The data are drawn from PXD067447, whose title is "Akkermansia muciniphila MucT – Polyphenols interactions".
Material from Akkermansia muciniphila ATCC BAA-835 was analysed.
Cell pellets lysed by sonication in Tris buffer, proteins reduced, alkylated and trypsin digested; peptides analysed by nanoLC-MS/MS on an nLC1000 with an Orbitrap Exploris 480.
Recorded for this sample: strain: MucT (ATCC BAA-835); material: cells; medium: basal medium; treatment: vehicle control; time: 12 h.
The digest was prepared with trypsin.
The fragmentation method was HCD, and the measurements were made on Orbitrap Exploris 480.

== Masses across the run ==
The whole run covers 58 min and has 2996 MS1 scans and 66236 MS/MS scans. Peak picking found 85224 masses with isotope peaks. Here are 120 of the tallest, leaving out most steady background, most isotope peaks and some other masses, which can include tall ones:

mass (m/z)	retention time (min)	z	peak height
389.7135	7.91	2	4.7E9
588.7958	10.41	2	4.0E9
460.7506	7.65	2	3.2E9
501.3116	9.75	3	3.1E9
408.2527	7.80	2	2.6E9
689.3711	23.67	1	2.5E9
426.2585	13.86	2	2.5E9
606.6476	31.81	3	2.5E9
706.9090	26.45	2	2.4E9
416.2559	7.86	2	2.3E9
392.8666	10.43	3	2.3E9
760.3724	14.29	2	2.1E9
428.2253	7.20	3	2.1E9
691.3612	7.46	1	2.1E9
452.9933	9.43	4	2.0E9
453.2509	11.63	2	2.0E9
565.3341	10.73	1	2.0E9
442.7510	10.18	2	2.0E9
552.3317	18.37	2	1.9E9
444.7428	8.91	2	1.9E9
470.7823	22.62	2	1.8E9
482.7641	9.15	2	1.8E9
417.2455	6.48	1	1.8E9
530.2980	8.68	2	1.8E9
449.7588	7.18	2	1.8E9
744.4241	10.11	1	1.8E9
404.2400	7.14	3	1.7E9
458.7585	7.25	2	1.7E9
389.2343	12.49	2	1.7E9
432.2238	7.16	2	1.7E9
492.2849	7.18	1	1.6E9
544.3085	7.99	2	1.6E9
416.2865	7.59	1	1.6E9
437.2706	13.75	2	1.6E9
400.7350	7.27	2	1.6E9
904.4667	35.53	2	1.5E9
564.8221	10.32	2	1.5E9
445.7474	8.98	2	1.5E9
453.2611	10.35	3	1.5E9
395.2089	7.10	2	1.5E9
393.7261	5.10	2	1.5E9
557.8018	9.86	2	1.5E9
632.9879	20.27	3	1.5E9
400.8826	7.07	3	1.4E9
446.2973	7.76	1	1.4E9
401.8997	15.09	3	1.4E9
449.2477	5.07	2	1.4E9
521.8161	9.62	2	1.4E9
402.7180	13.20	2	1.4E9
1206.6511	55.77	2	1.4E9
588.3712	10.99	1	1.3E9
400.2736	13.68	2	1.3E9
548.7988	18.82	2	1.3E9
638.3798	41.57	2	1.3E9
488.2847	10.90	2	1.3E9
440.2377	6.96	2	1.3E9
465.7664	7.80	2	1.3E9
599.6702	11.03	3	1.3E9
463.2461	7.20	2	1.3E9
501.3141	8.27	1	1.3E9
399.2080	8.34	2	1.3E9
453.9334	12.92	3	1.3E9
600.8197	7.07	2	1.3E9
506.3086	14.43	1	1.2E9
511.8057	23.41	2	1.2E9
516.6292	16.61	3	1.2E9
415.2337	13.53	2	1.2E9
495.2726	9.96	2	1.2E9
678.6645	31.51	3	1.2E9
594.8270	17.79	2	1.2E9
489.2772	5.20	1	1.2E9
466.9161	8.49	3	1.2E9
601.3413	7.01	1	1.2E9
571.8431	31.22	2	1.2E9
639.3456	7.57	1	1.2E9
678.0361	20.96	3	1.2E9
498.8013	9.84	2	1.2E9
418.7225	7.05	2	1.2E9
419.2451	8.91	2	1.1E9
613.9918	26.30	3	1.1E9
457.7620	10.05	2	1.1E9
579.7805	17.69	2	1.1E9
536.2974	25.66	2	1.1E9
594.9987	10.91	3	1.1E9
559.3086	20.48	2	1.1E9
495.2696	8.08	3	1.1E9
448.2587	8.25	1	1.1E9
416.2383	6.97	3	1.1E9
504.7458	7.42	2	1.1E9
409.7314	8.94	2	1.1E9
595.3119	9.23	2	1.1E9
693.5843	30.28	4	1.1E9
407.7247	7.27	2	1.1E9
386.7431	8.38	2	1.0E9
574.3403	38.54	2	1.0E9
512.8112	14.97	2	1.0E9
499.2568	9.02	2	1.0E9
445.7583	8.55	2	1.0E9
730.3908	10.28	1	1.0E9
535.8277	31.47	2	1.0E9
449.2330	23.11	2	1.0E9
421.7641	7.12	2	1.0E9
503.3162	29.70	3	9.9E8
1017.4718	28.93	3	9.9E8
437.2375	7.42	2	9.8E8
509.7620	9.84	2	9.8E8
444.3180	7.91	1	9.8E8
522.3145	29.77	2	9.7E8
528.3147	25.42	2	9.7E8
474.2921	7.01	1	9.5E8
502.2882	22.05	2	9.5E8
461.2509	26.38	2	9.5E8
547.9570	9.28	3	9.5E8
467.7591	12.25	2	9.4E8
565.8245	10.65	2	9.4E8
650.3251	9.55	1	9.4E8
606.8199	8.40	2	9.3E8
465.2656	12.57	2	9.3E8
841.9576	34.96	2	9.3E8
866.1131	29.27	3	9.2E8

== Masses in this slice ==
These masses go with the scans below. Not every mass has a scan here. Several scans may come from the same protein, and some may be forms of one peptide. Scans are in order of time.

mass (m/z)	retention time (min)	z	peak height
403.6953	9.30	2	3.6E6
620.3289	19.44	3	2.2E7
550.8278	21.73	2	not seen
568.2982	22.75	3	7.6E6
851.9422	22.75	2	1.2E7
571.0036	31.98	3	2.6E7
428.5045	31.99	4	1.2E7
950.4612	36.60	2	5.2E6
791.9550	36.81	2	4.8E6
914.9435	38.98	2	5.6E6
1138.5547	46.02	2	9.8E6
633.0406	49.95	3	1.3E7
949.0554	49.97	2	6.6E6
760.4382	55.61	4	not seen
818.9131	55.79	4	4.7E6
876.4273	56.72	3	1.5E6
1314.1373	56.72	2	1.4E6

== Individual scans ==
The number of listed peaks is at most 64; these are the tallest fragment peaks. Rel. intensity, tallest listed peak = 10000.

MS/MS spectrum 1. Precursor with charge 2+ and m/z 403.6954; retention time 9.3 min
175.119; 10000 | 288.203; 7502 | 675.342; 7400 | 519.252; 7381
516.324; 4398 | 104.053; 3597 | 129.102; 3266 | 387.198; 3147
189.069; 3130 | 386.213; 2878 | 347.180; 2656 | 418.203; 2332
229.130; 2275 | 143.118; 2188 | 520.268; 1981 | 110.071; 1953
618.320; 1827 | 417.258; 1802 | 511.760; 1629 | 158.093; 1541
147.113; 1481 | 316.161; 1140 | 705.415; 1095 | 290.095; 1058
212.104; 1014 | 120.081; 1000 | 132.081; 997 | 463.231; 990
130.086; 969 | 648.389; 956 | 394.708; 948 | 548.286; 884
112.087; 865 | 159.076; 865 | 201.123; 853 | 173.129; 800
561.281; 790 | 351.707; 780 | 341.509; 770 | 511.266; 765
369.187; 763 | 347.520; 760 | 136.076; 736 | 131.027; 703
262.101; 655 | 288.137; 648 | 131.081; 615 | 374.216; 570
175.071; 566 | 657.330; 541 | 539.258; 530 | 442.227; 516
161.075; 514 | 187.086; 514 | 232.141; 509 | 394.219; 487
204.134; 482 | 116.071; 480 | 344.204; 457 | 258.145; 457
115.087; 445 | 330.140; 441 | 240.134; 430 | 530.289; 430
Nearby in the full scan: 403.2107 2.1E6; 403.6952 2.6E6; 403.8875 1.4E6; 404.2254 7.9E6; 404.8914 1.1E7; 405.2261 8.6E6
Potential peptides:
  MGVTAGDR | confident
Matched peaks:
  104.053 imm M
  112.087 imm R-NH3
  158.093 y(1)-NH3
  161.075 a(2)
  175.119 y(1)
  189.069 b(2)
  240.134 int(GVT-H2O)
  258.145 int(GVT)
  288.137 b(3)
  330.140 y(3)-NH3
  418.203 y(4)
  519.252 y(5)
  618.320 y(6)
  657.330 y(7)-H2O
  675.342 y(7)

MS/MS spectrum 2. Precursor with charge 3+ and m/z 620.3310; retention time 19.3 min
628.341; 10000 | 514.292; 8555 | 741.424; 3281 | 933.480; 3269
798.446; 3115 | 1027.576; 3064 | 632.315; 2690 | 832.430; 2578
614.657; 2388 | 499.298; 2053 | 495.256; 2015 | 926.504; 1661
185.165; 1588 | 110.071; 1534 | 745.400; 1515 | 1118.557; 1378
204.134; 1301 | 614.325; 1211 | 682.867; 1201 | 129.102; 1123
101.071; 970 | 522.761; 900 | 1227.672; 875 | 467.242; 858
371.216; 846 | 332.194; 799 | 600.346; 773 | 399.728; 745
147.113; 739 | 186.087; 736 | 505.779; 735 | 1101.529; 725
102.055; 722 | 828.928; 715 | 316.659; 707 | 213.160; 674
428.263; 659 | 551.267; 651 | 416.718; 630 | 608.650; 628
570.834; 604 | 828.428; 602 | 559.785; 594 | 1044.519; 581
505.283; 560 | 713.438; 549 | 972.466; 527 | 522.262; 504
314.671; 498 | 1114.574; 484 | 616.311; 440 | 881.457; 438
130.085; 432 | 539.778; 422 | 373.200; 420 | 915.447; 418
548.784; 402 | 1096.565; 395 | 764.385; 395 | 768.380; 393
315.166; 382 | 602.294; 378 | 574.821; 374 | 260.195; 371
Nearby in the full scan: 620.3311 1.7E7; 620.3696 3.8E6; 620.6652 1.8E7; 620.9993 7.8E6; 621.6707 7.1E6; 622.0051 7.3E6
Potential peptides:
  RLSAAELGQTSIHYQGK | confident
Matched peaks:
  101.071 imm Q
  102.055 imm E
  110.071 imm H
  129.102 y(1)-H2O
  130.085 y(1)-NH3
  147.113 y(1)
  186.087 int(GQ)
  204.134 y(2)
  314.671 b(6)^2+
  315.166 y(3)-NH3
  316.659 y(5)^2+
  332.194 y(3)
  371.216 b(7)^2+
  373.200 y(6)^2+
  399.728 b(8)^2+
  416.718 y(7)^2+
  428.263 b(4)
  467.242 y(8)^2+
  495.256 y(4)
  499.298 b(5)
  522.262 y(9)-H2O^2+
  522.761 y(9)-NH3^2+
  551.267 y(10)-NH3^2+
  559.785 y(10)^2+
  600.346 a(6)
  614.325 p-H2O^3+
  614.657 p-NH3^3+
  628.341 b(6)
  632.315 y(5)
  682.867 b(13)^2+
  741.424 b(7)
  745.400 y(6)
  798.446 b(8)
  828.428 b(15)^2+
  828.928 b(15)^2+ isotope
  832.430 y(7)
  926.504 b(9)
  933.480 y(8)
  1044.519 y(9)-NH3
  1096.565 b(11)-H2O
  1101.529 y(10)-NH3
  1114.574 b(11)
  1118.557 y(10)
  1227.672 b(12)

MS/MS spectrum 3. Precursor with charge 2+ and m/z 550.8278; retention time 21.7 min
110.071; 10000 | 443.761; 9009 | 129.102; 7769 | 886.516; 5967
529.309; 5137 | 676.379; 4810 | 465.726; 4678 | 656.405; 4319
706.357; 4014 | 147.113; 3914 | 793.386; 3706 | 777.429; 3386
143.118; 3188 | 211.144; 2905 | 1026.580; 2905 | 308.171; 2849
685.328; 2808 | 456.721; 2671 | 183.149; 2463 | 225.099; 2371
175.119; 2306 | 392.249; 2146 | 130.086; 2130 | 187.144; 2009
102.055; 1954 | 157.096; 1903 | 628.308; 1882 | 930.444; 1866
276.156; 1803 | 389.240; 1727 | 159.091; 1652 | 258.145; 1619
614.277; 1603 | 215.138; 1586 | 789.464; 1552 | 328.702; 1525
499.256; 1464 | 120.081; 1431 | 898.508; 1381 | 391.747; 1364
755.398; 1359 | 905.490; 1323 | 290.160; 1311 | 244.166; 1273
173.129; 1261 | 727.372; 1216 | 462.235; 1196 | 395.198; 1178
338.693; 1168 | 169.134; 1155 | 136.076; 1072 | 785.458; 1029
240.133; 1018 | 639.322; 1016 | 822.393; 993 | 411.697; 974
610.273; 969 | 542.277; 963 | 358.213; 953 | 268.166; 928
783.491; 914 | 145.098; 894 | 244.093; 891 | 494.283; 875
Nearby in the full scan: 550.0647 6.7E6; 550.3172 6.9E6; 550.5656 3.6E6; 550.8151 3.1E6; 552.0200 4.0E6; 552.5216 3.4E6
Potential peptides:
  LTPLFPKER | fairly confident
Matched peaks:
  102.055 imm E
  120.081 imm F
  175.119 y(1)
  187.144 a(2)
  215.138 b(2)
  338.693 y(5)^2+
  358.213 int(PLF)
  443.761 y(7)^2+
  494.283 y(8)^2+
  529.309 y(4)
  676.379 y(5)
  789.464 y(6)
  886.516 y(7)
Likely interfering peptide: AVHSPFWEK, 2+, precursor 550.78. Ions: y(1) 147.113, y(2) 276.156, b(3) 308.171, y(3) 462.235, b(6) 639.322, y(5) 706.357, y(6) 793.386, y(7) 930.444

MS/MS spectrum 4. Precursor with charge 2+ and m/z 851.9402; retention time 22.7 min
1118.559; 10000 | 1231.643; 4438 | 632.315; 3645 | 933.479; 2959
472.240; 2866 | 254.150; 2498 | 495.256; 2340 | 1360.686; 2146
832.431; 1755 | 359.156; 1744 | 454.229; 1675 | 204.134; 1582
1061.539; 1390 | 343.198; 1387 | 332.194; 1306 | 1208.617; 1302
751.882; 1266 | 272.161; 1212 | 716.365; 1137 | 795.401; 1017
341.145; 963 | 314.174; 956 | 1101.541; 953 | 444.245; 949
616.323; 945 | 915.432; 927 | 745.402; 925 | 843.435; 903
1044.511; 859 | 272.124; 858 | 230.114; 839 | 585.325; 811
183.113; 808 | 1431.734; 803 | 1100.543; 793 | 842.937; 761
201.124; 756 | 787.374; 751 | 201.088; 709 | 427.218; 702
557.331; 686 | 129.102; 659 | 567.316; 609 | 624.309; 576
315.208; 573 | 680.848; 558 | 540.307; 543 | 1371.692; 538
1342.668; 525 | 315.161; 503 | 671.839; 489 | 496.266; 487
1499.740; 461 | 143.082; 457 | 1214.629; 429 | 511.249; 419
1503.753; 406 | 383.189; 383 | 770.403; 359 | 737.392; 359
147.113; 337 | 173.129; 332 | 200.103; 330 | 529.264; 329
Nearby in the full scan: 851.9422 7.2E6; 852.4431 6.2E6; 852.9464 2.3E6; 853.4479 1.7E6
Against scan 2, this peptide measures about 156.11 Da lighter. Recurring here: scan 2's y(2), y(3), y(4), y(5), y(6), y(7), y(8) and y(10). Moved by the same mass: scan 2's b(4) to 272.161 (b(3) here), b(5) to 343.198 (b(4) here), b(6) to 472.240 (b(5) here), b(7) to 585.325 (b(6) here), b(9) to 770.403 (b(8) here).
Potential peptides:
  LSAAELGQTSIHYQGK | confident
Matched peaks:
  129.102 y(1)-H2O
  143.082 int(AA)
  147.113 y(1)
  173.129 a(2)
  183.113 b(2)-H2O
  201.088 int(AE)
  201.124 b(2)
  204.134 y(2)
  230.114 int(QT)
  254.150 b(3)-H2O
  272.124 int(AAE)
  272.161 b(3)
  314.174 int(AEL)
  332.194 y(3)
  343.198 b(4)
  359.156 int(SAAE)
  444.245 a(5)
  454.229 b(5)-H2O
  472.240 b(5)
  495.256 y(4)
  557.331 a(6)
  567.316 b(6)-H2O
  585.325 b(6)
  616.323 y(11)^2+
  632.315 y(5)
  671.839 y(12)-H2O^2+
  680.848 y(12)^2+
  716.365 y(13)^2+
  745.402 y(6)
  751.882 y(14)^2+
  770.403 b(8)
  795.401 y(15)^2+
  832.431 y(7)
  842.937 p-H2O^2+
  843.435 p-NH3^2+
  933.479 y(8)
  1044.511 y(9)-NH3
  1061.539 y(9)
  1100.543 y(10)-H2O
  1101.541 y(10)-NH3
  1118.559 y(10)
  1208.617 b(12)
  1231.643 y(11)
  1342.668 y(12)-H2O
  1360.686 y(12)
  1371.692 b(13)
  1431.734 y(13)
  1499.740 b(14)

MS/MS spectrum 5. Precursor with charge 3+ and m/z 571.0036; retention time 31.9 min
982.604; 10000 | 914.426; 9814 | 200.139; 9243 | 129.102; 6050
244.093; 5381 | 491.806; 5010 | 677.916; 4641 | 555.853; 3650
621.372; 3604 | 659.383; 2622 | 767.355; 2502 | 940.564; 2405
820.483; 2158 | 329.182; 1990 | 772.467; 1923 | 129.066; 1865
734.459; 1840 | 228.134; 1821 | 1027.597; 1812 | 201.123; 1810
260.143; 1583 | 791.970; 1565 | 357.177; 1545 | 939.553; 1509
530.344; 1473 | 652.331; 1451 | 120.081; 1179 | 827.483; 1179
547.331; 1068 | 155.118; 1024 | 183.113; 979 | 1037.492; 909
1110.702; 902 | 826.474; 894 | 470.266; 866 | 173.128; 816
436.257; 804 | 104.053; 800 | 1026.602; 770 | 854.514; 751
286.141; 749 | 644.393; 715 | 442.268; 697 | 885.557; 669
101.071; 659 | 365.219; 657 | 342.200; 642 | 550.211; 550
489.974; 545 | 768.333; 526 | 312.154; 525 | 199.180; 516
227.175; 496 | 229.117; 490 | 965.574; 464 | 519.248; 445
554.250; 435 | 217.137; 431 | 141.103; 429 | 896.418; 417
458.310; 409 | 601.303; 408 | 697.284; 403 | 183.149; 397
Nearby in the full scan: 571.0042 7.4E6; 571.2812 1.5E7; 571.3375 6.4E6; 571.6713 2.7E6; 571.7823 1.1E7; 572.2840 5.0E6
Potential peptides:
  AGDLLMKPLLENLRK | confident
Matched peaks:
  101.071 a(2)
  104.053 imm M
  129.066 b(2)
  129.102 y(1)-H2O
  199.180 int(LL-CO)
  200.139 y(3)-NH3^2+
  201.123 int(DL-CO)
  227.175 int(LL)
  228.134 int(NL)
  229.117 int(DL)
  244.093 b(3)
  260.143 int(MK)
  286.141 int(GDL)
  329.182 a(4)
  342.200 int(DLL)
  357.177 b(4)
  489.974 y(12)^3+
  491.806 y(8)^2+
  530.344 y(4)
  555.853 y(9)^2+
  601.303 b(6)
  621.372 y(10)^2+
  659.383 y(5)
  677.916 y(11)^2+
  734.459 y(12)^2+
  772.467 y(6)
  791.970 y(13)^2+
  820.483 y(14)^2+
  885.557 y(7)
  965.574 y(8)-NH3
  982.604 y(8)
  1110.702 y(9)

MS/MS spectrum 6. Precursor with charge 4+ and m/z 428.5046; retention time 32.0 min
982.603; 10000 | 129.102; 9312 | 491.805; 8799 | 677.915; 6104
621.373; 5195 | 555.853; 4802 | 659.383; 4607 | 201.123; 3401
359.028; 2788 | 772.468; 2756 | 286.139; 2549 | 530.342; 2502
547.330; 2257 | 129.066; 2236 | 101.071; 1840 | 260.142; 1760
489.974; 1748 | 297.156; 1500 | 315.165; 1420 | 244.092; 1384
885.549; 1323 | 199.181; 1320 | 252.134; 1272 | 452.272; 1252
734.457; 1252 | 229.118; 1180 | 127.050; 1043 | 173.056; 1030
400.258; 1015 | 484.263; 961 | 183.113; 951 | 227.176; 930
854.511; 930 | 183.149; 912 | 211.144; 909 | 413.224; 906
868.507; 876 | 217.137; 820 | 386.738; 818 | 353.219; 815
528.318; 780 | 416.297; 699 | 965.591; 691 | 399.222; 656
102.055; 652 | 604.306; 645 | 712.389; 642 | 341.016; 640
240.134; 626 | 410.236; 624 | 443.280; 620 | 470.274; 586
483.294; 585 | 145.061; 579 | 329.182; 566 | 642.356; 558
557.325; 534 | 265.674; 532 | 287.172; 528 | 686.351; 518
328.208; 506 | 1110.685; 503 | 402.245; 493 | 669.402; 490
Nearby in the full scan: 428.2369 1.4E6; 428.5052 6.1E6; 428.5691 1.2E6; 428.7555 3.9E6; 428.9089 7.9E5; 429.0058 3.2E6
The same neutral mass as scan 5, in a different charge state and at about the same time. Recurring here: that scan's y(7), y(8), y(8)^2+, y(9)^2+, y(10)^2+, y(11)^2+, y(12)^2+ and y(12)^3+.
Potential peptides:
  AGDLLMKPLLENLRK | confident
Matched peaks:
  101.071 a(2)
  102.055 imm E
  129.066 b(2)
  129.102 y(1)-H2O
  145.061 int(GD-CO)
  173.056 int(GD)
  183.149 int(PL-CO)
  199.181 int(LL-CO)
  201.123 int(DL-CO)
  211.144 int(PL)
  227.176 int(LL)
  229.118 int(DL)
  244.092 b(3)
  260.142 int(MK)
  265.674 y(4)^2+
  286.139 int(GDL)
  328.208 y(8)^3+
  386.738 y(6)^2+
  399.222 int(GDLL)
  416.297 y(3)
  443.280 y(7)^2+
  470.274 b(9)^2+
  483.294 y(8)-NH3^2+
  489.974 y(12)^3+
  491.805 y(8)^2+
  528.318 y(13)^3+
  530.342 y(4)
  555.853 y(9)^2+
  621.373 y(10)^2+
  642.356 y(5)-NH3
  659.383 y(5)
  669.402 y(11)-NH3^2+
  677.915 y(11)^2+
  734.457 y(12)^2+
  772.468 y(6)
  885.549 y(7)
  982.603 y(8)

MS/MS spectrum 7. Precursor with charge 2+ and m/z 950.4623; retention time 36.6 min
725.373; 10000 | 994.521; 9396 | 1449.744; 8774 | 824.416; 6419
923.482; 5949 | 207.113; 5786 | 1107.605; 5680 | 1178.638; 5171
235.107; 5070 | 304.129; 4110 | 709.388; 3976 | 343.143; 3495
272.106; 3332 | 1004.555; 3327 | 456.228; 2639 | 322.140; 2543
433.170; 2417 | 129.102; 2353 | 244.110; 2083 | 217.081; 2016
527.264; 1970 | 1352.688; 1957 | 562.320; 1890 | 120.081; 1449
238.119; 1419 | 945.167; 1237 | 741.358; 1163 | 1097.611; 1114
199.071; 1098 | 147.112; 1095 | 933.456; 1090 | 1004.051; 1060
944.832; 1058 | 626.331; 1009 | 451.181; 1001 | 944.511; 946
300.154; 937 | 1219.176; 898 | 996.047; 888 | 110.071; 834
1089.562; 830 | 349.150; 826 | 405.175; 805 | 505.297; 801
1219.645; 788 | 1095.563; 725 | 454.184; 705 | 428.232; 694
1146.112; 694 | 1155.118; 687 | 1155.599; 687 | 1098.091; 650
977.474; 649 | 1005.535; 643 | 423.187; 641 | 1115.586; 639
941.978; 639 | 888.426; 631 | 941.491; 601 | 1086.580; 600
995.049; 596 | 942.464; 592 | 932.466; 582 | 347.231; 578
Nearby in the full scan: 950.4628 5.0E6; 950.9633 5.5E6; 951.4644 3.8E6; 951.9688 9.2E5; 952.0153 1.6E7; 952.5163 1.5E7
Potential peptides:
  SFSEPC(pam)ALAVDFGGTSIK | fairly confident
Matched peaks:
  120.081 imm F
  129.102 y(1)-H2O
  147.112 y(1)
  199.071 int(SE-H2O)
  207.113 a(2)
  217.081 int(SE)
  235.107 b(2)
  244.110 int(PC(pam)-CO)
  272.106 int(PC(pam))
  304.129 b(3)-H2O
  322.140 b(3)
  343.143 int(PC(pam)A)
  347.231 y(3)
  423.187 a(4)
  433.170 b(4)-H2O
  451.181 b(4)
  456.228 int(PC(pam)AL)
  505.297 y(5)
  527.264 int(PC(pam)ALA)
  562.320 y(6)
  626.331 int(PC(pam)ALAV)
  709.388 y(7)
  725.373 y(14)^2+
  824.416 y(8)
  923.482 y(9)
  994.521 y(10)
  1107.605 y(11)
  1178.638 y(12)
  1352.688 y(13)
  1449.744 y(14)

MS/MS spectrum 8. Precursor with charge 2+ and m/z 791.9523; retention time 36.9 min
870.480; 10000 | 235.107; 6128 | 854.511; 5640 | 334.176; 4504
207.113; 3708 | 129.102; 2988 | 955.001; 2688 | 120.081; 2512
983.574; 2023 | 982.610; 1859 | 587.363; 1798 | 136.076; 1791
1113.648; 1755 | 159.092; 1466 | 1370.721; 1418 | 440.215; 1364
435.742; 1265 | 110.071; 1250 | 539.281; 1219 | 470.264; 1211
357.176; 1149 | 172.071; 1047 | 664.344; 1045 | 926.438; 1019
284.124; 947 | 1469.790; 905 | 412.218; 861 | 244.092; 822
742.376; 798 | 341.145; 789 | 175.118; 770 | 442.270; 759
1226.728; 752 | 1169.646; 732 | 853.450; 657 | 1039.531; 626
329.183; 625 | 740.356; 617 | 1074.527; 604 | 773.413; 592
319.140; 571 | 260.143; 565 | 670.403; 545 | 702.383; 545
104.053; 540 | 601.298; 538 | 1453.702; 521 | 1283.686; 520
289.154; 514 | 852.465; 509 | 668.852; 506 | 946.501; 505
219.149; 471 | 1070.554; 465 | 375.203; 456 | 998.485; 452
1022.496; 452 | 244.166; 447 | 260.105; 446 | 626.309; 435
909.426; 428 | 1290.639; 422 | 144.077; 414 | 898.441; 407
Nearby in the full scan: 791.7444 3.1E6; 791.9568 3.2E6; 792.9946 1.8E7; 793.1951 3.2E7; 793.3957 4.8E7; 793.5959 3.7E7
Against scan 5, the neutral mass is about 128.10 Da lighter. Recurring here: that scan's b(3), b(4) and b(6). Moved by the same mass, divided by the ion's charge: that scan's y(8) to 854.511 (y(7) here), y(9) to 982.610 (y(8) here), y(12)^2+ to 670.403 (y(11)^2+ here).
Potential peptides:
  AGDLLMKPLLENLR | fairly confident
Matched peaks:
  104.053 imm M
  175.118 y(1)
  244.092 b(3)
  329.183 a(4)
  357.176 b(4)
  470.264 b(5)
  601.298 b(6)
  670.403 y(11)^2+
  854.511 y(7)
  982.610 y(8)
  1113.648 y(9)
  1226.728 y(10)

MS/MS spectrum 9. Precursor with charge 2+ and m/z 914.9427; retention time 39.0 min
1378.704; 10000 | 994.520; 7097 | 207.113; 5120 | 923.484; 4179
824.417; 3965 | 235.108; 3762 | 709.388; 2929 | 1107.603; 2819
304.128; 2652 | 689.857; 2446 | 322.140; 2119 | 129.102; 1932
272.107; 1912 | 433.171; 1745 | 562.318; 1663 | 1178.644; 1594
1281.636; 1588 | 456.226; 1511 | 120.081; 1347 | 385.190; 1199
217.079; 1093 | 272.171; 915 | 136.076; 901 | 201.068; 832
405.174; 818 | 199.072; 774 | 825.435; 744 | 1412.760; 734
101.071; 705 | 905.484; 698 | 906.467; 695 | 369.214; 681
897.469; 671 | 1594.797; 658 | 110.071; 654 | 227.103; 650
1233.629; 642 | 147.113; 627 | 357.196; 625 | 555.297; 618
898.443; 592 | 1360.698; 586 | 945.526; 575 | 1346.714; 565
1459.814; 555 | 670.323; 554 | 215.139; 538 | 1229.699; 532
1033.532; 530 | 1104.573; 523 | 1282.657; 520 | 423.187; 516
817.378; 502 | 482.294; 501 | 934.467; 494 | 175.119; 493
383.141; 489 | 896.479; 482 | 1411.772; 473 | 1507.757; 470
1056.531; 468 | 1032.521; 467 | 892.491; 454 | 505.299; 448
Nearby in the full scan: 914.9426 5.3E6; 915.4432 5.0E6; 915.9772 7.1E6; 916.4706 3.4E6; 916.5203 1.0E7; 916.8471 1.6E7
Compared with scan 7, this peptide measures about 71.04 Da lighter. The peaks in common include that scan's y(5), y(6), y(7), y(8), y(9), y(10), y(11) and y(12). Moved by the same mass, divided by the ion's charge: that scan's y(14) to 1378.704, y(14)^2+ to 689.857.
Potential peptides:
  SFSEPCALAVDFGGTSIK | confident
Matched peaks:
  120.081 imm F
  129.102 y(1)-H2O
  147.113 y(1)
  201.068 int(PC)
  207.113 a(2)
  227.103 int(EP)
  235.108 b(2)
  272.107 int(PCA)
  304.128 b(3)-H2O
  322.140 b(3)
  385.190 int(PCAL)
  433.171 b(4)-H2O
  456.226 int(PCALA)
  505.299 y(5)
  555.297 int(PCALAV)
  562.318 y(6)
  689.857 y(14)^2+
  709.388 y(7)
  824.417 y(8)
  923.484 y(9)
  994.520 y(10)
  1107.603 y(11)
  1178.644 y(12)
  1360.698 y(14)-H2O
  1378.704 y(14)
  1507.757 y(15)

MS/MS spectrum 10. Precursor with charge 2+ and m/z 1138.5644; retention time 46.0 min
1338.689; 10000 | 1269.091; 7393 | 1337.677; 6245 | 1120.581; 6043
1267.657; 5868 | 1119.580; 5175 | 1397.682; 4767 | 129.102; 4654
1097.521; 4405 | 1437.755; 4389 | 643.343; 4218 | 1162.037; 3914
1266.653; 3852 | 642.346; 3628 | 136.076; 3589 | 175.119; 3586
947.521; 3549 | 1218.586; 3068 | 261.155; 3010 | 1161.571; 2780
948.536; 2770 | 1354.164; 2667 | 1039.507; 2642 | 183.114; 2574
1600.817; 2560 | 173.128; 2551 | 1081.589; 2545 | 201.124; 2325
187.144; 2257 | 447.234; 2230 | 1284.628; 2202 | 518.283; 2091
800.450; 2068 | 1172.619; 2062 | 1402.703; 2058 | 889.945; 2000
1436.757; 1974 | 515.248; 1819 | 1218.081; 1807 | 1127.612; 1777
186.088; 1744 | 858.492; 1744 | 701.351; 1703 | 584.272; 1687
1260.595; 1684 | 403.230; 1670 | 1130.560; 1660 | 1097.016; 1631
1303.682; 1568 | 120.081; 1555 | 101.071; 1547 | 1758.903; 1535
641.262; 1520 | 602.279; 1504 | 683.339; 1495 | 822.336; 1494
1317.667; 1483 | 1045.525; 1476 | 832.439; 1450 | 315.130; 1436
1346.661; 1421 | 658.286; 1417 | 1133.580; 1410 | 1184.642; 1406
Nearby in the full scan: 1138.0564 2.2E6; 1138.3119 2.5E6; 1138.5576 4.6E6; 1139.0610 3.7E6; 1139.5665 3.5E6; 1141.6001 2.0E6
Potential peptides: unidentified
Several fragments fit a peptide of similar m/z: SGNATSGTYVAFGDFGLQVLDR, 2+, precursor 1138.06. Ions: y(1) 175.119, y(3) 403.230, y(10) 1119.580, y(11) 1266.653, y(12) 1337.677, y(13) 1436.757

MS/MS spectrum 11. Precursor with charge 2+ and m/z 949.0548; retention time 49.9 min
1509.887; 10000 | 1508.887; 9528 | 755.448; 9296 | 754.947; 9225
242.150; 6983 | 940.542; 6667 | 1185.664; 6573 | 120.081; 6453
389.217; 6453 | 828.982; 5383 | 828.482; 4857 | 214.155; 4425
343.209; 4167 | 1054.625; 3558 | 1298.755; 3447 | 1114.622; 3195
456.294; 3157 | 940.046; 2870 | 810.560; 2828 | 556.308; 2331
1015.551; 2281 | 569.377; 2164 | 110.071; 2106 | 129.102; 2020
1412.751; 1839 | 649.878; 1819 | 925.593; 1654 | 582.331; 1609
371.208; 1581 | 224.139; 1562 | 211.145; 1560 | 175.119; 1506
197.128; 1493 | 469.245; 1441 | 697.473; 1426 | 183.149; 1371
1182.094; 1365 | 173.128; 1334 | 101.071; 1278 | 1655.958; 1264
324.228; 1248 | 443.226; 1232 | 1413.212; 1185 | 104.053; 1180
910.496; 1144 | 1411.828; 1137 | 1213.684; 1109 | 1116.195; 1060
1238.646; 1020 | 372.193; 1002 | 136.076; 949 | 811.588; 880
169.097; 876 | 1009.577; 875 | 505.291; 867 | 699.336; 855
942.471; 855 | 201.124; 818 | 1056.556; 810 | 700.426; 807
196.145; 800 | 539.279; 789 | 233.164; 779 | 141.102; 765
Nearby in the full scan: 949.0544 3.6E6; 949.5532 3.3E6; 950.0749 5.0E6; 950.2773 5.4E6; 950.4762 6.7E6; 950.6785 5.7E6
Potential peptides:
  QLFPLLMEDLKILPAR | confident
Matched peaks:
  101.071 a(1)
  104.053 imm M
  120.081 imm F
  141.102 int(PA-CO)
  169.097 int(PA)
  175.119 y(1)
  183.149 int(PL-CO)
  211.145 int(PL)
  214.155 a(2)
  224.139 b(2)-H2O
  242.150 b(2)
  324.228 int(PLL)
  343.209 y(3)
  371.208 b(3)-H2O
  372.193 b(3)-NH3
  389.217 b(3)
  456.294 y(4)
  469.245 b(4)-NH3
  569.377 y(5)
  582.331 b(5)-NH3
  649.878 y(11)^2+
  697.473 y(6)
  699.336 int(PLLMED)
  754.947 y(13)^2+
  755.448 y(13)^2+ isotope
  810.560 y(7)
  828.482 y(14)^2+
  828.982 y(14)^2+ isotope
  925.593 y(8)
  940.046 p-H2O^2+
  940.542 p-NH3^2+
  1054.625 y(9)
  1185.664 y(10)
  1298.755 y(11)
  1411.828 y(12)
  1508.887 y(13)
  1509.887 y(13) isotope
  1655.958 y(14)

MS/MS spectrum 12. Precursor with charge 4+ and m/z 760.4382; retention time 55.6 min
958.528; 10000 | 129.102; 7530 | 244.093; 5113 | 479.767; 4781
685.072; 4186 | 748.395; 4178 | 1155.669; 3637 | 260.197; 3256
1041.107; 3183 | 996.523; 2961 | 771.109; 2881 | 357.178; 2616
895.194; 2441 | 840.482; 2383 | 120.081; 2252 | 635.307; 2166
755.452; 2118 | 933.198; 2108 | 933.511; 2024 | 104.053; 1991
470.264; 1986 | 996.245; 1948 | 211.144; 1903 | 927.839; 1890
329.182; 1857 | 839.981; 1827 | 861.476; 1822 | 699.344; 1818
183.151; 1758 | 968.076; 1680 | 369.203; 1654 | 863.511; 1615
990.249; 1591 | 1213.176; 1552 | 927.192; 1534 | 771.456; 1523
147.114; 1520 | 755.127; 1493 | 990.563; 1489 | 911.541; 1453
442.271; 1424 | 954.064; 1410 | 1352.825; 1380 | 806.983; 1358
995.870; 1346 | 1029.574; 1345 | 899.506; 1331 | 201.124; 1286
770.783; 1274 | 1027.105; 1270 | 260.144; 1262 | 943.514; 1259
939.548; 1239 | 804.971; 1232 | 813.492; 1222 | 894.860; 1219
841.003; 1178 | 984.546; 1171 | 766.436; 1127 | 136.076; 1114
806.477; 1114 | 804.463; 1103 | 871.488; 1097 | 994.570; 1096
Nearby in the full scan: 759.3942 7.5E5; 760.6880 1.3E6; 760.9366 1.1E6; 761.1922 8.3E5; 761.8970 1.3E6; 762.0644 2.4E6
Compared with scan 6, the neutral mass is about 1327.73 Da heavier. Shared peaks include scan 6's b(3). Shifted by that mass, divided by the ion's charge: that scan's y(8)^2+ to 1155.669 (y(19)^2+ here), y(8)^3+ to 770.783 (y(19)^3+ here).
Potential peptides:
  AGDLLMKPLLENLRKQLFPLLMEDLK | fairly confident
Matched peaks:
  104.053 imm M
  120.081 imm F
  129.102 y(1)-H2O
  147.114 y(1)
  183.151 int(PL-CO)
  211.144 int(PL)
  244.093 b(3)
  260.144 int(MK)
  260.197 y(2)
  329.182 a(4)
  357.178 b(4)
  442.271 a(5)
  470.264 b(5)
  479.767 y(8)^2+
  635.307 y(5)
  699.344 int(PLLMED)
  748.395 y(6)
  770.783 y(19)^3+
  813.492 y(20)^3+
  861.476 y(7)
  863.511 y(14)-H2O^2+
  894.860 y(22)^3+
  895.194 y(22)^3+ isotope
  911.541 a(9)
  927.192 b(24)^3+
  939.548 b(9)
  958.528 y(8)
  1041.107 b(18)^2+
  1155.669 y(19)^2+

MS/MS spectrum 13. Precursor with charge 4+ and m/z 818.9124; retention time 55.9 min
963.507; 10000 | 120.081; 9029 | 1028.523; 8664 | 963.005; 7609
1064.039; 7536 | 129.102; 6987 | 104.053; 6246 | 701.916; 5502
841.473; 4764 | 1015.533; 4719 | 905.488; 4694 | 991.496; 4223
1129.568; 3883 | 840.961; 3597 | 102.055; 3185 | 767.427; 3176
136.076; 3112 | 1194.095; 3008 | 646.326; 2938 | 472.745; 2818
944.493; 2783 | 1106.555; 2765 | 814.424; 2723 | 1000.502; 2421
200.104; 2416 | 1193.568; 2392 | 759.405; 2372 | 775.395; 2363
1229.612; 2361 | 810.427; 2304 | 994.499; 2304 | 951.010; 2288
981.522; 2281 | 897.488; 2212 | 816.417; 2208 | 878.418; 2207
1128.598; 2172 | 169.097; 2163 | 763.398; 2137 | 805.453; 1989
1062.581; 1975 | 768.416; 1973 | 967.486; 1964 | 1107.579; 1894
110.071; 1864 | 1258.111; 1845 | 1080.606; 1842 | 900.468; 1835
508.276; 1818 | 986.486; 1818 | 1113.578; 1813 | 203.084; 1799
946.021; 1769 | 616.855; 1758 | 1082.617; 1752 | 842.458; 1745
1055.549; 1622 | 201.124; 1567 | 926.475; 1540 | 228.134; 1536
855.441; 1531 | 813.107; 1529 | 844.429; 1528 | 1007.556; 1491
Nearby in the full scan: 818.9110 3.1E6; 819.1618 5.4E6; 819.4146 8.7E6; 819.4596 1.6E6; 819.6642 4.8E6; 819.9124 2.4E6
Potential peptides:
  FGAEAGLLGAGAMAMDEFMGLGILERFKNQK | fairly confident
Matched peaks:
  102.055 imm E
  104.053 imm M
  120.081 imm F
  129.102 y(1)-H2O
  200.104 int(AGA)
  203.084 int(AM)
  228.134 int(GLG)
  616.855 y(10)^2+
  646.326 b(7)
  701.916 y(12)^2+
  759.405 b(8)
  767.427 y(13)^2+
  814.424 p-H2O^4+
  816.417 b(9)
  840.961 y(14)^2+
  905.488 y(15)^2+
  926.475 b(11)-H2O
  944.493 b(11)
  963.005 y(16)^2+
  963.507 y(16)^2+ isotope
  1015.533 b(12)
  1028.523 y(17)^2+
  1064.039 y(18)^2+
  1129.568 y(19)^2+
  1193.568 y(21)^2+

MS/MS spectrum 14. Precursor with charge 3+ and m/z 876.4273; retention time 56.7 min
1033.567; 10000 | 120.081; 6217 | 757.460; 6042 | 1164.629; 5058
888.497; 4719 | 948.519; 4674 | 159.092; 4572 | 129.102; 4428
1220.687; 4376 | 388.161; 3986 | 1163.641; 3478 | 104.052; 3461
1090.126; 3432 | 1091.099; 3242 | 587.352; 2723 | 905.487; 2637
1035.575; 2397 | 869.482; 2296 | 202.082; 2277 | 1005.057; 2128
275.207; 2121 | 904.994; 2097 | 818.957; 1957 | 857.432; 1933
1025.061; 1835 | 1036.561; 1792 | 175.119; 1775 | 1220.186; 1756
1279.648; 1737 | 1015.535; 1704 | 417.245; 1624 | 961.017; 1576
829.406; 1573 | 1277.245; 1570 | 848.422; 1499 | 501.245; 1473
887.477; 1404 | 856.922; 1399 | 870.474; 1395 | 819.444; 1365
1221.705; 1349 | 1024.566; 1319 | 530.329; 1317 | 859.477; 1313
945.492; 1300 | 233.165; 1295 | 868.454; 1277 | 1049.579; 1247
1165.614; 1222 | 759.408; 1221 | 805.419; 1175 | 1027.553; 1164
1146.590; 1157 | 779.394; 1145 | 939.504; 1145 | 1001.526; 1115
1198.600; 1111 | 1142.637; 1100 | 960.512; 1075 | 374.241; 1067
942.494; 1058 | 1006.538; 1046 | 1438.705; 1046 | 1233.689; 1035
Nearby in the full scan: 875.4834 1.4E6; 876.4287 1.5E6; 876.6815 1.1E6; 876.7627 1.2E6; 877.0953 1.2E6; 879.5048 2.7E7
Potential peptides:
  FGAEAGLLGAGAMAMDEFMGLGILER | fairly confident
Matched peaks:
  104.052 imm M
  120.081 imm F
  175.119 y(1)
  417.245 y(3)
  530.329 y(4)
  587.352 y(5)
  757.460 y(7)
  759.408 b(8)
  859.477 a(10)
  870.474 y(8)-H2O
  887.477 b(10)
  888.497 y(8)
  1015.535 b(12)
  1035.575 y(9)
  1146.590 y(10)-H2O
  1164.629 y(10)
  1279.648 y(11)

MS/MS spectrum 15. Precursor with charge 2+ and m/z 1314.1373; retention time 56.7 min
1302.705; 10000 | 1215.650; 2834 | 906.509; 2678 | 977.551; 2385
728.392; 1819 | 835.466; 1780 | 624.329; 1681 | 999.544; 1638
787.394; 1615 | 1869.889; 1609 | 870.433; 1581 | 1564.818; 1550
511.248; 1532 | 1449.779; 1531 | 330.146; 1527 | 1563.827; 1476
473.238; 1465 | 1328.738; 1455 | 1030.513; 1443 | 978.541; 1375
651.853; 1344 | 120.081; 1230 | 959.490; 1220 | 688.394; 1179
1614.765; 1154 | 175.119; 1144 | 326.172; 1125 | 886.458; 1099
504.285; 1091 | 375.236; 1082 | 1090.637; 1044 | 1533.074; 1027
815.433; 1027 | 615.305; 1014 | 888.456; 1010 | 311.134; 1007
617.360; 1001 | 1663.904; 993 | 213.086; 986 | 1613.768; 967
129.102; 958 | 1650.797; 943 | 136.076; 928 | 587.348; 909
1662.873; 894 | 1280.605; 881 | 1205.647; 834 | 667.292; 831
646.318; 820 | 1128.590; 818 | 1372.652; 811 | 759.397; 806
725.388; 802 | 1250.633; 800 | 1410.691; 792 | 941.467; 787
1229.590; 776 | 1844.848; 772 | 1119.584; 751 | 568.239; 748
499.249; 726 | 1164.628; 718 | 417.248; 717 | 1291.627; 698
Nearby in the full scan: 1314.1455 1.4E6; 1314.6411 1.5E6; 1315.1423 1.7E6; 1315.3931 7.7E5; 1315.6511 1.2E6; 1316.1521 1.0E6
The same neutral mass as scan 14, at another charge and at about the same time. Recurring here: that scan's b(8), y(1), y(3), y(5) and y(10).
Potential peptides:
  FGAEAGLLGAGAMAMDEFMGLGILER | fairly confident
Matched peaks:
  120.081 imm F
  175.119 y(1)
  417.248 y(3)
  587.348 y(5)
  646.318 b(7)
  759.397 b(8)
  1164.628 y(10)
  1410.691 y(12)

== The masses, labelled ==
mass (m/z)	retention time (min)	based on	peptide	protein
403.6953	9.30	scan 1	MGVTAGDR	ROK family protein (B2UR35)
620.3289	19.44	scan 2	RLSAAELGQTSIHYQGK	ROK family protein (B2UR35)
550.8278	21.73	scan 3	LTPLFPKER	rho
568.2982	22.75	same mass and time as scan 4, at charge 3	LSAAELGQTSIHYQGK	ROK family protein (B2UR35)
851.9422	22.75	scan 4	LSAAELGQTSIHYQGK	ROK family protein (B2UR35)
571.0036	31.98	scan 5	AGDLLMKPLLENLRK	ROK family protein (B2UR35)
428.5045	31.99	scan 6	AGDLLMKPLLENLRK	ROK family protein (B2UR35)
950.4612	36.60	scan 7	SFSEPC(pam)ALAVDFGGTSIK	ROK family protein (B2UR35)
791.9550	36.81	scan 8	AGDLLMKPLLENLR	ROK family protein (B2UR35)
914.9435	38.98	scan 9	SFSEPCALAVDFGGTSIK	ROK family protein (B2UR35)
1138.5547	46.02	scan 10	no label	-
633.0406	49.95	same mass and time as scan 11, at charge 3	QLFPLLMEDLKILPAR	ROK family protein (B2UR35)
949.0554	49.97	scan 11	QLFPLLMEDLKILPAR	ROK family protein (B2UR35)
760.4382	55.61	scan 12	AGDLLMKPLLENLRKQLFPLLMEDLK	ROK family protein (B2UR35)
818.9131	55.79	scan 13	FGAEAGLLGAGAMAMDEFMGLGILERFKNQK	ROK family protein (B2UR35)
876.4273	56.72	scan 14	FGAEAGLLGAGAMAMDEFMGLGILER	ROK family protein (B2UR35)
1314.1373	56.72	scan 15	FGAEAGLLGAGAMAMDEFMGLGILER	ROK family protein (B2UR35)

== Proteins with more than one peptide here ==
- Scans 1, 2, 4, 5, 6, 7, 8, 9, 11, 12, 13, 14 and 15: 10 peptides of ROK family protein (Amuc_1094, B2UR35). These scans cover residues 2-27, 158-174 and 265-326 of its 332 residues.